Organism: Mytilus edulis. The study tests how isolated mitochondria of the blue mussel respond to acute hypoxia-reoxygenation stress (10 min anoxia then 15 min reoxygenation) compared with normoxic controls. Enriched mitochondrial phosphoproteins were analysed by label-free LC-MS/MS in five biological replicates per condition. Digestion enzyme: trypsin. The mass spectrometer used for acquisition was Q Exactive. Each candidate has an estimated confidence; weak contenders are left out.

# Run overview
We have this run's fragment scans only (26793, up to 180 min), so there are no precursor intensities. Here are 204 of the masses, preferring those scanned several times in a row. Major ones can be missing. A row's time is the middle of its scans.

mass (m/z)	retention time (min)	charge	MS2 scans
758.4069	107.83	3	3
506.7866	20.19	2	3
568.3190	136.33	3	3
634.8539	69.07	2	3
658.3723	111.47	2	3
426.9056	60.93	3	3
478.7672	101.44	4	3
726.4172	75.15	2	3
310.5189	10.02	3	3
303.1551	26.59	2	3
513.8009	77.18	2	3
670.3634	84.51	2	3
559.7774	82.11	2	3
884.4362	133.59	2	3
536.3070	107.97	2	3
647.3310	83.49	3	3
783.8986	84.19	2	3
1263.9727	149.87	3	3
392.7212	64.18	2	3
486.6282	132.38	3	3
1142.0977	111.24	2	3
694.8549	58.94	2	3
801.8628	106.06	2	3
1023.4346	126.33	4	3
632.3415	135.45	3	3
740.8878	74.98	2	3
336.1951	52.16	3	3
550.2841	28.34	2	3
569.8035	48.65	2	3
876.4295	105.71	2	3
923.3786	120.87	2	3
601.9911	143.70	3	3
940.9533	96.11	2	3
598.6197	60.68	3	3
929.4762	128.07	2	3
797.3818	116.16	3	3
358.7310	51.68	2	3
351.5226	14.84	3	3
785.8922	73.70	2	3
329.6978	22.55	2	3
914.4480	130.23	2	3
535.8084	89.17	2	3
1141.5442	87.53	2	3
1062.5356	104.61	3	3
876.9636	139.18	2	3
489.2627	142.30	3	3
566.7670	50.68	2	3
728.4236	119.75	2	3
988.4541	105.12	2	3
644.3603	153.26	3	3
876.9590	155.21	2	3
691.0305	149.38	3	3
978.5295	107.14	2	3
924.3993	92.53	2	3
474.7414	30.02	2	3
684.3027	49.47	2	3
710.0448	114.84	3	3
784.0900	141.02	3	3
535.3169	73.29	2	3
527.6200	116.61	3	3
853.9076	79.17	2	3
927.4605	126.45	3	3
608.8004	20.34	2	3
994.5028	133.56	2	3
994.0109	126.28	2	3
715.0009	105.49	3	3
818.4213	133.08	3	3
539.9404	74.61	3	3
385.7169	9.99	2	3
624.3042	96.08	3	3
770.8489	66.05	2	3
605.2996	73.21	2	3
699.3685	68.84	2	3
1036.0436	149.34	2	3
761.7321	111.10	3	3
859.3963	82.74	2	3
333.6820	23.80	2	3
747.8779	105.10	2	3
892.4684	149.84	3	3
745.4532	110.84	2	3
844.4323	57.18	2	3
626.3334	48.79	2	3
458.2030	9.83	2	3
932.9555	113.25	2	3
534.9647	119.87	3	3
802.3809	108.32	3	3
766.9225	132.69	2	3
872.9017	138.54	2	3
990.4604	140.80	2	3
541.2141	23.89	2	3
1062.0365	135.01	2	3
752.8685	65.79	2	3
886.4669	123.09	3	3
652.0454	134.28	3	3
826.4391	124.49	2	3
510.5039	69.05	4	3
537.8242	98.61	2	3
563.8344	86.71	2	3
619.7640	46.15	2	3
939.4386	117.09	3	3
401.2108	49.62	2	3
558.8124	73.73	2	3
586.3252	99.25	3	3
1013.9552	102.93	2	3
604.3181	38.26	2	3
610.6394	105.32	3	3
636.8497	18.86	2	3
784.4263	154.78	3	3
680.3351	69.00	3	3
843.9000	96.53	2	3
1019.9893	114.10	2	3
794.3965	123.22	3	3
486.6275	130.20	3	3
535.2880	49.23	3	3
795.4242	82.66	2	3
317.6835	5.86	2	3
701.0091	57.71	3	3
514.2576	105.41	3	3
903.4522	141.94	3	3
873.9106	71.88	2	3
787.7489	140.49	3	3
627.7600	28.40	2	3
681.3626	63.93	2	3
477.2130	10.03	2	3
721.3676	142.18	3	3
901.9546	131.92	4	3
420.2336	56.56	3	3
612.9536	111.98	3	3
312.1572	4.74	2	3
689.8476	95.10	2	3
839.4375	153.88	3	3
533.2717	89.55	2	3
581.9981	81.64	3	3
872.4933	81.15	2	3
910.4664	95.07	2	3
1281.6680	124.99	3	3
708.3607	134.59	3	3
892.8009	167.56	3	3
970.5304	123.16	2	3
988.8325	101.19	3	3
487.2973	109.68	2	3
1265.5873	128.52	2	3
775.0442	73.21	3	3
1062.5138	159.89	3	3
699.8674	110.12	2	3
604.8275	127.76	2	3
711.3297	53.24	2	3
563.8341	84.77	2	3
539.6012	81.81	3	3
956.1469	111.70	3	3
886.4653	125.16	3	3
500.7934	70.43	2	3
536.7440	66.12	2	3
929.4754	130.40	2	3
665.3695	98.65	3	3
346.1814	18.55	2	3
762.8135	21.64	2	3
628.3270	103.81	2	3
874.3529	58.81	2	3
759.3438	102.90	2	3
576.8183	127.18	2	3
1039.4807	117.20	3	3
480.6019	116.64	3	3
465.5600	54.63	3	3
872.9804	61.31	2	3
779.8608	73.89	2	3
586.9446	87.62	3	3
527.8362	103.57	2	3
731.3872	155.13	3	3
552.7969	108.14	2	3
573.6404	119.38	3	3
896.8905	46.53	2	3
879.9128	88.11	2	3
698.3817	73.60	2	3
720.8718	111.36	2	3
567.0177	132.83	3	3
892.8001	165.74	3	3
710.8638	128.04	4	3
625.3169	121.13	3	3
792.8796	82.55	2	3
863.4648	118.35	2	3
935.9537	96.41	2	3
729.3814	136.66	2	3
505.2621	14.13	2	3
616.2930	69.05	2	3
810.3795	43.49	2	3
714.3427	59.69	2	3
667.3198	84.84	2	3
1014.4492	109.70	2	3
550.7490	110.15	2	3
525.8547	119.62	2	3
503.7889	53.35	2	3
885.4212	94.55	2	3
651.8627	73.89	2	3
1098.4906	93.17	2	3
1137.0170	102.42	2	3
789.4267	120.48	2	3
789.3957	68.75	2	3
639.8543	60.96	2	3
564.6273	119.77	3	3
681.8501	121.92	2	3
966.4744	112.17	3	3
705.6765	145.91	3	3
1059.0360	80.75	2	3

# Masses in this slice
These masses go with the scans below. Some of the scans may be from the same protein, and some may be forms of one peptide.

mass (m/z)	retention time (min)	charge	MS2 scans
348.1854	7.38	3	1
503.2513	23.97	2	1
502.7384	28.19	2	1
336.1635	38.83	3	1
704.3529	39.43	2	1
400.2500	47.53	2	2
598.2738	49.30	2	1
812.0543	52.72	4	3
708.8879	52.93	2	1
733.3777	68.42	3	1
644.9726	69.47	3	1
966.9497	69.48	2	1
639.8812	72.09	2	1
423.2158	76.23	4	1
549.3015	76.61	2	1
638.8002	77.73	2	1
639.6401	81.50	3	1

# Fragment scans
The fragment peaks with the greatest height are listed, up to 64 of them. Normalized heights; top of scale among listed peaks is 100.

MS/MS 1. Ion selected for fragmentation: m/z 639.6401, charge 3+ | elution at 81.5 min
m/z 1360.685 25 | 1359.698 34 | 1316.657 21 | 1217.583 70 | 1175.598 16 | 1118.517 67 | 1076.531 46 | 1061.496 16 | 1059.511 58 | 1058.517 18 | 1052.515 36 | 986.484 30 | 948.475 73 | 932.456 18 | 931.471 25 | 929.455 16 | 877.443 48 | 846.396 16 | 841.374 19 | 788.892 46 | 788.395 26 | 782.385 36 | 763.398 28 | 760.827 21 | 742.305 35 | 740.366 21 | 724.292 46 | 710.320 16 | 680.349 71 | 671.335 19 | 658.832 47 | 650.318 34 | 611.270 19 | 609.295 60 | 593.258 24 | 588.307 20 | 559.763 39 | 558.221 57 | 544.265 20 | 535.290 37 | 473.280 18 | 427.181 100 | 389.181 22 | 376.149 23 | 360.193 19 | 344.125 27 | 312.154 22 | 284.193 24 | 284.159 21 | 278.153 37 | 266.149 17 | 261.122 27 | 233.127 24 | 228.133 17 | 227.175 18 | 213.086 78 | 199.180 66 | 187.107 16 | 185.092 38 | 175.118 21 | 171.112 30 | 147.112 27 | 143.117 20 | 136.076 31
Matched peaks:
| m/z | ion |
|---|---|
| 147.112 | y1 |
| 261.122 | y2-NH3 |
| 266.149 | internal PSV-H2O |
| 278.153 | y2 |
| 284.159 | internal PSV |
| 312.154 | internal PDV |
| 344.125 | b3 |
| 389.181 | y3-H2O |
| 427.181 | internal PDVD |
| 535.290 | y4 |
| 558.221 | b5 |
| 588.307 | y10²⁺ |
| 650.318 | y5 |
| 671.335 | y12-H2O²⁺ |
| 680.349 | y12²⁺ |
| 724.292 | b7-H2O |
| 742.305 | b7 |
| 763.398 | y6 |
| 841.374 | b8 |
| 877.443 | y7 |
| 948.475 | y8 |
| 1058.517 | y9-H2O |
| 1059.511 | y9-NH3 |
| 1076.531 | y9 |
| 1175.598 | y10 |
| 1359.698 | y12 |
Possible peptides:
  MPDVDPSVQANLDKEMK (98%)

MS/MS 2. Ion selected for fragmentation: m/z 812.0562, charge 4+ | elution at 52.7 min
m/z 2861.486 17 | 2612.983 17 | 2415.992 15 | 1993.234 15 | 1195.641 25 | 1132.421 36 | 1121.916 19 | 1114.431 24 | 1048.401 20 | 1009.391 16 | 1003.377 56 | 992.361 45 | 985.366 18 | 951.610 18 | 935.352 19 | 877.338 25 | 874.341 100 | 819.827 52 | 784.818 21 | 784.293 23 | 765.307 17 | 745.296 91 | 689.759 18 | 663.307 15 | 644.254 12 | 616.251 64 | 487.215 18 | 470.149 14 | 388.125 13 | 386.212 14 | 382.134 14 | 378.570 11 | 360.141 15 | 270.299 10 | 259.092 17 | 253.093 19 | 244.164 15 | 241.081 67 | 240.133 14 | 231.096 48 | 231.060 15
Matched peaks: no ion series assigned
Possible peptides: no peptide assigned

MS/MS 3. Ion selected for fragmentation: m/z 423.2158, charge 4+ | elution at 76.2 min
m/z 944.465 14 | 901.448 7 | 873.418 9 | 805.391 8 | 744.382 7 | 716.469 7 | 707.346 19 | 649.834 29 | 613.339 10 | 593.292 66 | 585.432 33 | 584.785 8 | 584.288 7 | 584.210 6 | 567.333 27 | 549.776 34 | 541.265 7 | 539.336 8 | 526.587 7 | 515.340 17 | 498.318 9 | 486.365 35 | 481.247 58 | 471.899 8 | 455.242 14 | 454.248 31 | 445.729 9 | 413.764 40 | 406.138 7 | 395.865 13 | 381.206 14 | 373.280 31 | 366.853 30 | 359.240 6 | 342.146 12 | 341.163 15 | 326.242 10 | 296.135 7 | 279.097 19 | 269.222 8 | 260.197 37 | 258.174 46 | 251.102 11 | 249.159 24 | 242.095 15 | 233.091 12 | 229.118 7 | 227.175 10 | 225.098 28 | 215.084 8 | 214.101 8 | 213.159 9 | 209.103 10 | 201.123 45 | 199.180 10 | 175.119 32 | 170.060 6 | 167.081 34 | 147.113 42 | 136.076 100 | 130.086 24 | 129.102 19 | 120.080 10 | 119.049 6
Matched peaks: no ion series assigned
Possible peptides: not identified

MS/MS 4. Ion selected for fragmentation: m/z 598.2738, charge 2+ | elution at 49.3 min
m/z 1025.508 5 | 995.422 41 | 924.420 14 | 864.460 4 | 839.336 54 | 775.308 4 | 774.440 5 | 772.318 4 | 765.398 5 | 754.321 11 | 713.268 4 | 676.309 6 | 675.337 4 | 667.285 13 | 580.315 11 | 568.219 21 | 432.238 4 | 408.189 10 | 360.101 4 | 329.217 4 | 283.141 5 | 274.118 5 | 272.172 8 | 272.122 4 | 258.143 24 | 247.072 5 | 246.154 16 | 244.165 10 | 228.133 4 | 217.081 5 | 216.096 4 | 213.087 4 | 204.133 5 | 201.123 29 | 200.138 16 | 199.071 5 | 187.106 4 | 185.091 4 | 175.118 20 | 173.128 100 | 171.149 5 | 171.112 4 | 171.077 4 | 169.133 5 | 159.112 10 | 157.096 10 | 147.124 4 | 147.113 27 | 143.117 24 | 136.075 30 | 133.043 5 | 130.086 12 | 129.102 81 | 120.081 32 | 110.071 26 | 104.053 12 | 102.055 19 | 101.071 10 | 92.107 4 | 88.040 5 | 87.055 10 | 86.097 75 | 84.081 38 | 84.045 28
Matched peaks:
| m/z | ion |
|---|---|
| 84.081 | K-NH3 immonium |
| 86.097 | L/I immonium |
| 88.040 | D immonium |
| 129.102 | y1-H2O |
| 130.086 | y1-NH3 |
| 133.043 | C(cam) immonium |
| 143.117 | internal IG-CO |
| 147.113 | y1 |
| 157.096 | internal GV |
| 171.112 | internal IG |
| 173.128 | a2 |
| 201.123 | b2 |
| 258.143 | b3 |
| 272.122 | internal VGD |
| 408.189 | y3 |
| 568.219 | y4 |
| 667.285 | y5 |
| 839.336 | y7 |
| 995.422 | y9 |
Possible peptides:
  SIGVGDVC(cam)C(cam)TK (99%)

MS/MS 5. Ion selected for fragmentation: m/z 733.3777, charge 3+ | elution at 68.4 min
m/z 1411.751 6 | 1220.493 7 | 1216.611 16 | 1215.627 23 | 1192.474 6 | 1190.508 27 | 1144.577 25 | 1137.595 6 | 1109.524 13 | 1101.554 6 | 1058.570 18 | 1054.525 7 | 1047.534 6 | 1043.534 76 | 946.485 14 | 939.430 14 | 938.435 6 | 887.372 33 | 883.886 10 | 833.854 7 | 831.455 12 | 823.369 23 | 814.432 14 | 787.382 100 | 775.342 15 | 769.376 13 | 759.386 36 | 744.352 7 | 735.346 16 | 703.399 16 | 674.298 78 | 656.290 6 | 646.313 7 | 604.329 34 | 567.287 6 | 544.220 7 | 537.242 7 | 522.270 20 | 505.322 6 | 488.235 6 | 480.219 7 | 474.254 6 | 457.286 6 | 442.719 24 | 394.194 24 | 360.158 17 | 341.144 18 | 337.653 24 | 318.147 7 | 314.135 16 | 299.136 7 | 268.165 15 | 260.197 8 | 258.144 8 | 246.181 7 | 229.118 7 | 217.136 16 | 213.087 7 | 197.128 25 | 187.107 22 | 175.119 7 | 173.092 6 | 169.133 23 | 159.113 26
Matched peaks:
| m/z | ion |
|---|---|
| 159.113 | internal VS-CO |
| 169.133 | internal PV-CO |
| 173.092 | internal AT |
| 187.107 | internal VS |
| 197.128 | internal PV |
| 213.087 | internal PD |
| 258.144 | y2-H2O |
| 268.165 | internal PVA |
| 314.135 | b3-H2O |
| 337.653 | b7²⁺ |
| 341.144 | internal PDQ |
| 394.194 | b8²⁺ |
| 442.719 | b9²⁺ |
| 488.235 | b5 |
| 522.270 | y9²⁺ |
| 604.329 | y5 |
| 656.290 | b7-H2O |
| 674.298 | b7 |
| 703.399 | y6 |
| 759.386 | a8 |
| 769.376 | b8-H2O |
| 787.382 | b8 |
| 814.432 | y7-NH3 |
| 831.455 | y7 |
| 946.485 | y8 |
| 1043.534 | y9 |
| 1144.577 | y10 |
| 1215.627 | y11 |
| 1411.751 | y13 |
Possible peptides:
  HGHGVGEIPVATPDQVSLQEK (99%)

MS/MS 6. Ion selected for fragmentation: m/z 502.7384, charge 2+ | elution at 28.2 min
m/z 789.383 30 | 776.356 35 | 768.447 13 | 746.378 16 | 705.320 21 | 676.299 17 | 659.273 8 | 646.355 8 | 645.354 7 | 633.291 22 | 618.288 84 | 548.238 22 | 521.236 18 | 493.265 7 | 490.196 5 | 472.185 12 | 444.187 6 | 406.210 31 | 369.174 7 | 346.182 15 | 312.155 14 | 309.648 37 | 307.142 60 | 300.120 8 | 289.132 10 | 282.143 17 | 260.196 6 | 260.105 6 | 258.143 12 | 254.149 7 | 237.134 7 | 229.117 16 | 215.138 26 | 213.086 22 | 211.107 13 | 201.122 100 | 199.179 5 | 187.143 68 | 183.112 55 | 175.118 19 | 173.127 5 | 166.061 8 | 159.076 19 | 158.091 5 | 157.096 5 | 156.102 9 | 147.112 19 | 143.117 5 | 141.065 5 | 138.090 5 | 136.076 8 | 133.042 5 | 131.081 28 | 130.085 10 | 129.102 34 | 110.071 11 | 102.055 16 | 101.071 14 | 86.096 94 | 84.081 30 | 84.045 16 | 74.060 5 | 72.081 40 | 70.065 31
Matched peaks:
| m/z | ion |
|---|---|
| 70.065 | P immonium |
| 72.081 | V immonium |
| 84.045 | E-H2O immonium |
| 84.081 | K-NH3 immonium |
| 102.055 | a1 |
| 129.102 | y1-H2O |
| 130.085 | y1-NH3 |
| 131.081 | internal AS-CO |
| 133.042 | C(cam) immonium |
| 141.065 | internal AS-H2O |
| 147.112 | y1 |
| 159.076 | internal AS |
| 201.122 | a2 |
| 211.107 | b2-H2O |
| 213.086 | internal PD |
| 229.117 | b2 |
| 258.143 | internal VAS |
| 260.105 | internal VC(cam) |
| 282.143 | b3-H2O |
| 289.132 | y2-H2O |
| 300.120 | internal SPD |
| 307.142 | y2 |
| 309.648 | y5²⁺ |
| 312.155 | internal PDV |
| 369.174 | b4-H2O |
| 406.210 | y3 |
| 472.185 | internal PDVC(cam) |
| 521.236 | y4 |
| 618.288 | y5 |
| 705.320 | y6 |
| 776.356 | y7 |
Possible peptides:
  EVASPDVC(cam)K (99%)

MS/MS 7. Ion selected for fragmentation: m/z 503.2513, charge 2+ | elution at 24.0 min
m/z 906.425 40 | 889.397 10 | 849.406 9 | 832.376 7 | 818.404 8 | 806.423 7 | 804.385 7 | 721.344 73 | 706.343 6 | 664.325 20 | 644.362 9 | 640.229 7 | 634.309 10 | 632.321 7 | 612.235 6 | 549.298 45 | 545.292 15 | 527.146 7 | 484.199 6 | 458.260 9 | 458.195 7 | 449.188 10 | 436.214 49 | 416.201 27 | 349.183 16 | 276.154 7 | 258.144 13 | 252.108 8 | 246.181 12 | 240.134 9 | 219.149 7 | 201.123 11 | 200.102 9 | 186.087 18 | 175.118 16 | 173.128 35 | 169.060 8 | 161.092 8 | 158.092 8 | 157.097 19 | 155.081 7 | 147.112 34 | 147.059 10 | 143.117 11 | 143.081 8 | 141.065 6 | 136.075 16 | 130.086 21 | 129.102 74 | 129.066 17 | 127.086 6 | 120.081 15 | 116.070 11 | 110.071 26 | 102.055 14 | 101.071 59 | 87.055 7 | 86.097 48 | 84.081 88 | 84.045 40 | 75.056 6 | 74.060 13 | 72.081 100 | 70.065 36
Matched peaks:
| m/z | ion |
|---|---|
| 72.081 | V immonium |
| 84.045 | Q-NH3 immonium |
| 86.097 | L/I immonium |
| 101.071 | Q immonium |
| 129.102 | a2 |
| 157.097 | b2 |
| 158.092 | y1-NH3 |
| 173.128 | internal LS-CO |
| 175.118 | y1 |
| 186.087 | internal GQ |
| 201.123 | internal LS |
| 349.183 | y3 |
| 416.201 | y8-H2O²⁺ |
| 436.214 | y4 |
| 549.298 | y5 |
| 664.325 | y6 |
| 721.344 | y7 |
| 832.376 | y8-NH3 |
| 849.406 | y8 |
| 889.397 | y9-NH3 |
| 906.425 | y9 |
Possible peptides:
  VGQGDLSSSR (99%)

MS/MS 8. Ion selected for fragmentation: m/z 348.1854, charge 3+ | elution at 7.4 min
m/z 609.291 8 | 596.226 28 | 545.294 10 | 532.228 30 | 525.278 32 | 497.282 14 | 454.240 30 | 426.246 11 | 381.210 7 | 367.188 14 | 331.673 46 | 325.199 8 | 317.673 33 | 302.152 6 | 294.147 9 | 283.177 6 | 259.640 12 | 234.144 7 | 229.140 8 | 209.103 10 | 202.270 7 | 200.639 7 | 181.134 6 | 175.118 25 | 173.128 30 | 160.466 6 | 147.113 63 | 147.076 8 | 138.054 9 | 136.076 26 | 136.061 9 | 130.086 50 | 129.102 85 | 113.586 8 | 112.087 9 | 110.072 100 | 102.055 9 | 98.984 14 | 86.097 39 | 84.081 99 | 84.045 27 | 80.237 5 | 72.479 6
Matched peaks:
| m/z | ion |
|---|---|
| 84.045 | E-H2O immonium |
| 84.081 | K-NH3 immonium |
| 102.055 | E immonium |
| 110.072 | H immonium |
| 112.087 | R-NH3 immonium |
| 129.102 | y1-H2O |
| 130.086 | y1-NH3 |
| 136.076 | Y immonium |
| 147.076 | y2-NH3²⁺ |
| 147.113 | y1 |
| 209.103 | internal AH |
| 259.640 | y4²⁺ |
| 325.199 | b3 |
| 331.673 | b6²⁺ |
| 367.188 | b7²⁺ |
| 381.210 | y3 |
| 426.246 | a4 |
| 454.240 | b4 |
| 497.282 | a5 |
| 525.278 | b5 |
Possible peptides:
  RPAEAHAYK (99%)

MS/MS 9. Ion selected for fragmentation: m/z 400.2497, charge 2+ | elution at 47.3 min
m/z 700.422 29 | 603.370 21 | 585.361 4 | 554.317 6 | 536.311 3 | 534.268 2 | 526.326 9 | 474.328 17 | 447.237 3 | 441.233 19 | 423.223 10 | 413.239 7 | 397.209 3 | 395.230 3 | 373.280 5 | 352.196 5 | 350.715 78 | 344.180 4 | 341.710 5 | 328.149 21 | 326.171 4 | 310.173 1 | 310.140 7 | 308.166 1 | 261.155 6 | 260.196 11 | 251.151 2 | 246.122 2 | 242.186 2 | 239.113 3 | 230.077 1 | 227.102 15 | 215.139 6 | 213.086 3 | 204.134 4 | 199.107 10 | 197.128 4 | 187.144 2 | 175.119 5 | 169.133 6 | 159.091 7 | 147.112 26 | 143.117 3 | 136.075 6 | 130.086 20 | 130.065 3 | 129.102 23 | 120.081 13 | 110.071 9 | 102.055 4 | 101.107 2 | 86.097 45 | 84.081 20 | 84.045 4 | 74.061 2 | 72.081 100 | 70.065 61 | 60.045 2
Matched peaks:
| m/z | ion |
|---|---|
| 70.065 | P immonium |
| 72.081 | V immonium |
| 74.061 | T immonium |
| 84.045 | E-H2O immonium |
| 84.081 | K-NH3 immonium |
| 86.097 | L/I immonium |
| 101.107 | K immonium |
| 102.055 | E immonium |
| 129.102 | y1-H2O |
| 130.086 | y1-NH3 |
| 147.112 | y1 |
| 169.133 | a2 |
| 187.144 | internal TL-CO |
| 197.128 | b2 |
| 199.107 | internal PE-CO |
| 215.139 | internal TL |
| 227.102 | internal PE |
| 242.186 | y2-H2O |
| 260.196 | y2 |
| 310.140 | internal PET-H2O |
| 326.171 | b3 |
| 328.149 | internal PET |
| 341.710 | y6-H2O²⁺ |
| 344.180 | internal ETL |
| 350.715 | y6²⁺ |
| 373.280 | y3 |
| 441.233 | internal PETL |
| 474.328 | y4 |
| 554.317 | internal PETLL |
| 585.361 | y5-H2O |
| 603.370 | y5 |
| 700.422 | y6 |
Possible peptides:
  VPETLLK (99%)

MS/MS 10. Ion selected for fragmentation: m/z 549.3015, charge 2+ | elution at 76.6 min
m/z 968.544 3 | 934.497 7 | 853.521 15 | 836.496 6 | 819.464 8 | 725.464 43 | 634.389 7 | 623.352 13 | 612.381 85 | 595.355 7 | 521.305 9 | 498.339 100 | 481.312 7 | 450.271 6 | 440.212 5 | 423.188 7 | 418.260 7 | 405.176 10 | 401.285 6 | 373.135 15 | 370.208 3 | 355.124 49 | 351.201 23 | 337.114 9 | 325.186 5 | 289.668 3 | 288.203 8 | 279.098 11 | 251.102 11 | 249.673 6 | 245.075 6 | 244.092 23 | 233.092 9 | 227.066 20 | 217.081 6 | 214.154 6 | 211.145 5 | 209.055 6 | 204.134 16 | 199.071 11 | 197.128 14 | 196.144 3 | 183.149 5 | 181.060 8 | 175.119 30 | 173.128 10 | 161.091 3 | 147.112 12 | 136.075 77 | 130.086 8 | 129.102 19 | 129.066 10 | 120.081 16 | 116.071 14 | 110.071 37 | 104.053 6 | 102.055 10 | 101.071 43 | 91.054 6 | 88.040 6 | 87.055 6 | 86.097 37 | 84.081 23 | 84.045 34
Matched peaks:
| m/z | ion |
|---|---|
| 84.045 | E-H2O immonium |
| 86.097 | L/I immonium |
| 87.055 | N immonium |
| 88.040 | D immonium |
| 101.071 | Q immonium |
| 102.055 | a1 |
| 175.119 | y1 |
| 183.149 | internal PL-CO |
| 211.145 | internal PL |
| 217.081 | a2 |
| 227.066 | b2-H2O |
| 244.092 | internal DQ |
| 245.075 | b2 |
| 249.673 | y4²⁺ |
| 288.203 | y2 |
| 325.186 | internal INP |
| 355.124 | b3-H2O |
| 373.135 | b3 |
| 401.285 | y3 |
| 481.312 | y4-NH3 |
| 498.339 | y4 |
| 595.355 | y5-NH3 |
| 612.381 | y5 |
| 725.464 | y6 |
| 836.496 | y7-NH3 |
| 853.521 | y7 |
| 968.544 | y8 |
Possible peptides:
  EDQINPLLR (99%)

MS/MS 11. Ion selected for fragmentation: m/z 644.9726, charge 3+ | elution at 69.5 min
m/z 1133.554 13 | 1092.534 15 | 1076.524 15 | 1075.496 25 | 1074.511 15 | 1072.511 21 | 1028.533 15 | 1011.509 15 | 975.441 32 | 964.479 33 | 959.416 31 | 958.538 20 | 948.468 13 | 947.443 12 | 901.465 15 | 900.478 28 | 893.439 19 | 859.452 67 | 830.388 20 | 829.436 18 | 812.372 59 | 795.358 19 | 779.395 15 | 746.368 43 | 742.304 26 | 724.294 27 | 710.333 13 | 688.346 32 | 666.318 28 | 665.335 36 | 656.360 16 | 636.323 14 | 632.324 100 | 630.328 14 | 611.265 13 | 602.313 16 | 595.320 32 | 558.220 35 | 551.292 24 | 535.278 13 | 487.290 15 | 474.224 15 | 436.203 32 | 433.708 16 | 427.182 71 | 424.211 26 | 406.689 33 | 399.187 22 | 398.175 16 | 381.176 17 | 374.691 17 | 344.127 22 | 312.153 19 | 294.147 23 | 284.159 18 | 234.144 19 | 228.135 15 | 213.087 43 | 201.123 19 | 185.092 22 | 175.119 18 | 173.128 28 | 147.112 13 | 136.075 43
Relative to scan 1, the neutral mass is about 16.00 Da heavier. The peaks in common include scan 1's b3, b5, b7 and y1. Moved by the same mass: that scan's y2 to 294.147, y5 to 666.318, y6 to 779.395, y7 to 893.439, y8 to 964.479.
Matched peaks:
| m/z | ion |
|---|---|
| 147.112 | y1 |
| 284.159 | internal PSV |
| 294.147 | y2 |
| 312.153 | internal PDV |
| 344.127 | b3 |
| 399.187 | internal VDPS |
| 427.182 | internal PDVD |
| 474.224 | y8-NH3²⁺ |
| 558.220 | b5 |
| 602.313 | y5-CH4SO |
| 611.265 | internal PDVDPS |
| 666.318 | y5 |
| 688.346 | y12²⁺ |
| 724.294 | b7-H2O |
| 742.304 | b7 |
| 779.395 | y6 |
| 829.436 | y7-CH4SO |
| 893.439 | y7 |
| 900.478 | y8-CH4SO |
| 947.443 | y8-NH3 |
| 964.479 | y8 |
| 1028.533 | y9-CH4SO |
| 1074.511 | y9-H2O |
| 1075.496 | y9-NH3 |
| 1092.534 | y9 |
Possible peptides:
  MPDVDPSVQANLDKEM(ox)K (99%)
Looks chimeric with: VGHGSLNM(ox)YVLNPVSDSK, 3+, precursor 644.99. Ions: y2 234.144, y4 436.203, b6 551.292, y6 632.324, b7 665.335, y7 746.368, b8 812.372, y8 859.452

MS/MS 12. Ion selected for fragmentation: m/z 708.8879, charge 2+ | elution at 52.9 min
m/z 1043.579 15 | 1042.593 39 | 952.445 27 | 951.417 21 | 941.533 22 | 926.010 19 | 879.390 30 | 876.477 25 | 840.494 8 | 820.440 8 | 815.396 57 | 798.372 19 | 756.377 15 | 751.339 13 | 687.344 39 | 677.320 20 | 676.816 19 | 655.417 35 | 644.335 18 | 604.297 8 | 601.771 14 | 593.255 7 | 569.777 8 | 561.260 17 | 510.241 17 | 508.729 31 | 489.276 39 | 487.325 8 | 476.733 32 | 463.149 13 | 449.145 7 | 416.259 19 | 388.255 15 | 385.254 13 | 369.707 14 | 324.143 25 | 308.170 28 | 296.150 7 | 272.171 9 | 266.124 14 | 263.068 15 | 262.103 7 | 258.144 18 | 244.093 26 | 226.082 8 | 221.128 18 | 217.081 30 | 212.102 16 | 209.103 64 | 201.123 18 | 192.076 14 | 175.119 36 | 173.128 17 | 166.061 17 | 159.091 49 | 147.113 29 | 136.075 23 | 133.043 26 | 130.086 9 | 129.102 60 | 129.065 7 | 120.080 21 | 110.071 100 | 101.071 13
Matched peaks:
| m/z | ion |
|---|---|
| 101.071 | Q immonium |
| 129.102 | y1-H2O |
| 130.086 | y1-NH3 |
| 147.113 | y1 |
| 244.093 | b3-H2O |
| 258.144 | y2-NH3 |
| 262.103 | b3 |
| 388.255 | y3 |
| 487.325 | y4 |
| 655.417 | y6 |
| 840.494 | y8 |
| 941.533 | y9 |
| 1042.593 | y10 |
Possible peptides:
  SSSITTANPAVLQK (99%)

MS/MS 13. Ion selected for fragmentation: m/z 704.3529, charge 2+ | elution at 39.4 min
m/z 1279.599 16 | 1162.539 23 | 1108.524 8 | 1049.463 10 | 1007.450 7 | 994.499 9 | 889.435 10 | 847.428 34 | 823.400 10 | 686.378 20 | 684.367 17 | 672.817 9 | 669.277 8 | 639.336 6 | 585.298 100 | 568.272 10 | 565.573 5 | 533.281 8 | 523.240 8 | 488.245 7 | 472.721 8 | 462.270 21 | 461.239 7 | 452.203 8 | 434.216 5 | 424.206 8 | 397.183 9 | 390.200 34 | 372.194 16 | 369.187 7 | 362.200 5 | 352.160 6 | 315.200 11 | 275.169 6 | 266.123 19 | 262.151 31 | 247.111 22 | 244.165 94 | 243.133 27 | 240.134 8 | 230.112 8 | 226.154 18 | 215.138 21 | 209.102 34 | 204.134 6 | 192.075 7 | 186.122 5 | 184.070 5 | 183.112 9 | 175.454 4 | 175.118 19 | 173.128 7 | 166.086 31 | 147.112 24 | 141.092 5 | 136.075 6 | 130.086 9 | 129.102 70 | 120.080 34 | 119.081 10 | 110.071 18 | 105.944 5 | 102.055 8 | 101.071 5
Matched peaks:
| m/z | ion |
|---|---|
| 102.055 | E immonium |
| 120.080 | F immonium |
| 136.075 | Y immonium |
| 175.118 | y1 |
| 186.122 | b2 |
| 262.151 | y2 |
| 397.183 | b4-NH3 |
| 488.245 | y4 |
| 568.272 | y5-NH3 |
| 585.298 | y5 |
| 684.367 | y6 |
| 823.400 | b7 |
| 847.428 | y7 |
| 994.499 | y8 |
| 1108.524 | y9 |
| 1279.599 | y11 |
Possible peptides:
  KGNNFYVPPESR (99%)

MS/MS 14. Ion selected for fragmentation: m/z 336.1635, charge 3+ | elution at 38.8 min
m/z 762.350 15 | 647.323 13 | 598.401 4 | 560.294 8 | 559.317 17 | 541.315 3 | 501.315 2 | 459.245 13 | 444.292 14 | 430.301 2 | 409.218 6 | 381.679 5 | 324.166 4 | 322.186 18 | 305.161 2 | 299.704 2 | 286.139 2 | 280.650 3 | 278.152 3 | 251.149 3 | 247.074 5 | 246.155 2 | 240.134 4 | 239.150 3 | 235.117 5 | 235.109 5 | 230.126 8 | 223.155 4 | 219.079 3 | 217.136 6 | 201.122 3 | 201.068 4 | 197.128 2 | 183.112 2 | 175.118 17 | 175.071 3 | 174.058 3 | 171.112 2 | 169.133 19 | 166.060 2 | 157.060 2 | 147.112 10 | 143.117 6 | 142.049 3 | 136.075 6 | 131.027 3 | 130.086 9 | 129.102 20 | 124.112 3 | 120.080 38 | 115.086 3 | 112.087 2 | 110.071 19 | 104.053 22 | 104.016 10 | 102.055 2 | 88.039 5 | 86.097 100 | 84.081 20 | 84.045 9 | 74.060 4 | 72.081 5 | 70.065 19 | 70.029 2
Matched peaks:
| m/z | ion |
|---|---|
| 74.060 | T immonium |
| 86.097 | L/I immonium |
| 88.039 | D immonium |
| 104.053 | M immonium |
| 110.071 | H immonium |
| 112.087 | R-NH3 immonium |
| 120.080 | F immonium |
| 175.118 | y1 |
| 217.136 | a2 |
| 219.079 | internal MD-CO |
| 230.126 | y3²⁺ |
| 247.074 | internal MD |
| 280.650 | y4²⁺ |
| 305.161 | y2-NH3 |
| 322.186 | y2 |
| 324.166 | y5²⁺ |
| 381.679 | y6²⁺ |
| 459.245 | y3 |
| 560.294 | y4 |
| 647.323 | y5 |
| 762.350 | y6 |
Possible peptides:
  LMDSTHFR (99%)

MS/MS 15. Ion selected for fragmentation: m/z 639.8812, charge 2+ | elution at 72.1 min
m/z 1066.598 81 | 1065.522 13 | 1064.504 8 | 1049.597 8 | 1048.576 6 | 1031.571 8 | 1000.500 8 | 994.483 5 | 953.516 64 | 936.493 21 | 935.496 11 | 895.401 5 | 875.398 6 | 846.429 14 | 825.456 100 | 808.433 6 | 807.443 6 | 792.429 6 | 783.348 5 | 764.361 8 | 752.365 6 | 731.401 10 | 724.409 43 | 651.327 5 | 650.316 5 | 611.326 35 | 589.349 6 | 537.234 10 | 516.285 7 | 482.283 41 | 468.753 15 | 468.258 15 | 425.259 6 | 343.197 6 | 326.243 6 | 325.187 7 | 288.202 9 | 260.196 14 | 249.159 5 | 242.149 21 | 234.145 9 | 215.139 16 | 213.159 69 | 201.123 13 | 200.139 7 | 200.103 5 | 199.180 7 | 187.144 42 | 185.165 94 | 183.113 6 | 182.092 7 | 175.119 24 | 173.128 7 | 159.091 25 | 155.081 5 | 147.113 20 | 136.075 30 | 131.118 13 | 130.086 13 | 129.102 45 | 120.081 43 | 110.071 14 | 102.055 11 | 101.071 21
Matched peaks:
| m/z | ion |
|---|---|
| 101.071 | Q immonium |
| 102.055 | E immonium |
| 110.071 | H immonium |
| 175.119 | y1 |
| 185.165 | a2 |
| 187.144 | internal TL-CO |
| 213.159 | b2 |
| 215.139 | internal TL |
| 242.149 | internal LQ |
| 288.202 | y2 |
| 325.187 | internal LQT-H2O |
| 326.243 | b3 |
| 343.197 | internal LQT |
| 425.259 | y3 |
| 468.258 | y8-H2O²⁺ |
| 468.753 | y8-NH3²⁺ |
| 482.283 | y4 |
| 611.326 | y5 |
| 724.409 | y6 |
| 807.443 | y7-H2O |
| 808.433 | y7-NH3 |
| 825.456 | y7 |
| 935.496 | y8-H2O |
| 936.493 | y8-NH3 |
| 953.516 | y8 |
| 1066.598 | y9 |
Possible peptides:
  VILQTLEGHLR (99%)

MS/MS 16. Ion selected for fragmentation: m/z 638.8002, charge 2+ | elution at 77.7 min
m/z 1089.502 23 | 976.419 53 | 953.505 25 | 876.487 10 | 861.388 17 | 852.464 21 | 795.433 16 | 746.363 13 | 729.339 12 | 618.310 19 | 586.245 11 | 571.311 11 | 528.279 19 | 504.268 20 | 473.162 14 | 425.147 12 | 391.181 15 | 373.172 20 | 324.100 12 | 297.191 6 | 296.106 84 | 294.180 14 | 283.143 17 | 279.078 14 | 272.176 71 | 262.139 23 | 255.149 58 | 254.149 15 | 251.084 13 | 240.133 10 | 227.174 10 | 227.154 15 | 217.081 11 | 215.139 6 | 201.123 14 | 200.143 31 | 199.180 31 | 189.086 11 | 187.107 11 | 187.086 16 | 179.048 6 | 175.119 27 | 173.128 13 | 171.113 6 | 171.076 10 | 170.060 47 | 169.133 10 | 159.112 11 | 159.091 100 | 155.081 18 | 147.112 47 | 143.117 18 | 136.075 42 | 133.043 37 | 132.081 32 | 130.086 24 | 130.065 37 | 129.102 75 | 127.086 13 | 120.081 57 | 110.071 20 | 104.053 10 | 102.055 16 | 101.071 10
Matched peaks:
| m/z | ion |
|---|---|
| 101.071 | Q immonium |
| 102.055 | E immonium |
| 129.102 | y1-H2O |
| 130.086 | y1-NH3 |
| 147.112 | y1 |
| 159.091 | W immonium |
| 262.139 | y2 |
| 272.176 | a2 |
| 373.172 | y3-H2O |
| 391.181 | y3 |
| 473.162 | internal DDQN |
| 504.268 | y4 |
| 618.310 | y5 |
| 729.339 | y6-NH3 |
| 746.363 | y6 |
| 861.388 | y7 |
| 976.419 | y8 |
| 1089.502 | y9 |
Possible peptides:
  WLDDQNLEDK via the M+1 peak (90%)
Looks chimeric with: C(cam)YTGPGIYAFK, 2+, precursor 638.81. Ions: y2 294.180, b2 324.100, b3 425.147, y4 528.279, y7 795.433, y8 852.464, y9 953.505

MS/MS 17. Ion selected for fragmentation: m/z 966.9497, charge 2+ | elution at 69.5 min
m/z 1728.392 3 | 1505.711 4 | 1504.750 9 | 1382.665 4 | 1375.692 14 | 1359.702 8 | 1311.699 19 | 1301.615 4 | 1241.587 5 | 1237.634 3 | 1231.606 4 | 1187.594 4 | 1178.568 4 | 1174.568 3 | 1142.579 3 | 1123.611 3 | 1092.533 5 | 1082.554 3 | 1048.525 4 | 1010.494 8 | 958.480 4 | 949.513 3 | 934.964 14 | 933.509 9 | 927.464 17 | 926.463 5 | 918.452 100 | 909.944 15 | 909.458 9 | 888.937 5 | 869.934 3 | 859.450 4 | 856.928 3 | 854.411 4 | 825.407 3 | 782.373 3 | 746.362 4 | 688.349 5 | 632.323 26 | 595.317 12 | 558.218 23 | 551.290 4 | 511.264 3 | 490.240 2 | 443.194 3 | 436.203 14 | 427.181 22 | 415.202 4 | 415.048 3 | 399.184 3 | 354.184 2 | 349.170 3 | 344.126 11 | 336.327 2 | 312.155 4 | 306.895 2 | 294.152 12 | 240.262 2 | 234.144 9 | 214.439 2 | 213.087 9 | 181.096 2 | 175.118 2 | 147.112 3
The same neutral mass as scan 11, at another charge and at about the same time. Shared peaks include scan 11's b3, b5, y1, y2, y9 and y12²⁺.
Matched peaks:
| m/z | ion |
|---|---|
| 147.112 | y1 |
| 294.152 | y2 |
| 344.126 | b3 |
| 415.202 | a4 |
| 443.194 | b4 |
| 551.290 | y4 |
| 558.218 | b5 |
| 688.349 | y12²⁺ |
| 1092.533 | y9 |
| 1174.568 | y10-NH3 |
| 1375.692 | y12 |
Possible peptides:
  MPDVDPSVQANLDKEM(ox)K (90%)

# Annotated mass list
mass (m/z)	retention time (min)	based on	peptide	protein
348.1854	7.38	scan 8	RPAEAHAYK	FLOT (A0A8S3TR37)
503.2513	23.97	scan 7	VGQGDLSSSR	FRS2 (A0A8S3RWE6)
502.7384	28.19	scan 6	EVASPDVC(cam)K	FLOT (A0A8S3TR37)
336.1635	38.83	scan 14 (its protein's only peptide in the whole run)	LMDSTHFR	Fibrinogen-related protein 8 (A0A8S3TV58) (rests on one peptide)
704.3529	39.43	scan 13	KGNNFYVPPESR	Large ribosomal subunit protein uL30 (A0A8S3TYC4)
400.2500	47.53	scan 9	VPETLLK	Large ribosomal subunit protein uL30 (A0A8S3TYC4)
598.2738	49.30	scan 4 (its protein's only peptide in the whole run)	SIGVGDVC(cam)C(cam)TK	TDRD1_4_6_7 (A0A8S3RG10) (rests on one peptide)
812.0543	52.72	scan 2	unlabelled	-
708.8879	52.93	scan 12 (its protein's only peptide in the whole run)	SSSITTANPAVLQK	MTSS1 (A0A8S3Q9U2) (rests on one peptide)
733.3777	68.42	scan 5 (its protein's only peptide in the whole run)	HGHGVGEIPVATPDQVSLQEK	Cytochrome b561 domain-containing protein (A0A8S3SIF0) (rests on one peptide)
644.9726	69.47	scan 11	MPDVDPSVQANLDKEM(ox)K	ATPeF0F6 (A0A8S3R897)
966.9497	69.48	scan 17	MPDVDPSVQANLDKEM(ox)K	ATPeF0F6 (A0A8S3R897)
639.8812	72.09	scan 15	VILQTLEGHLR	FLOT (A0A8S3TR37)
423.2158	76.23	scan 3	unlabelled	-
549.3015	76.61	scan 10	EDQINPLLR	Large ribosomal subunit protein uL30 (A0A8S3TYC4)
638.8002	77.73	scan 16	WLDDQNLEDK via the M+1 peak	a variant or close relative of Anion exchange protein (A0A8S3R493)
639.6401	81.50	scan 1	MPDVDPSVQANLDKEMK	ATPeF0F6 (A0A8S3R897)

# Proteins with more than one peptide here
- Scans 6, 8 and 15: 3 peptides of FLOT (MEDL_48705, A0A8S3TR37). These scans cover residues 102-112, 136-144 and 288-296 of its 424 residues.
- Scans 9, 10 and 13: 3 peptides of Large ribosomal subunit protein uL30 (MEDL_51395, A0A8S3TYC4). These scans cover residues 9-15, 72-83 and 232-240 of its 243 residues.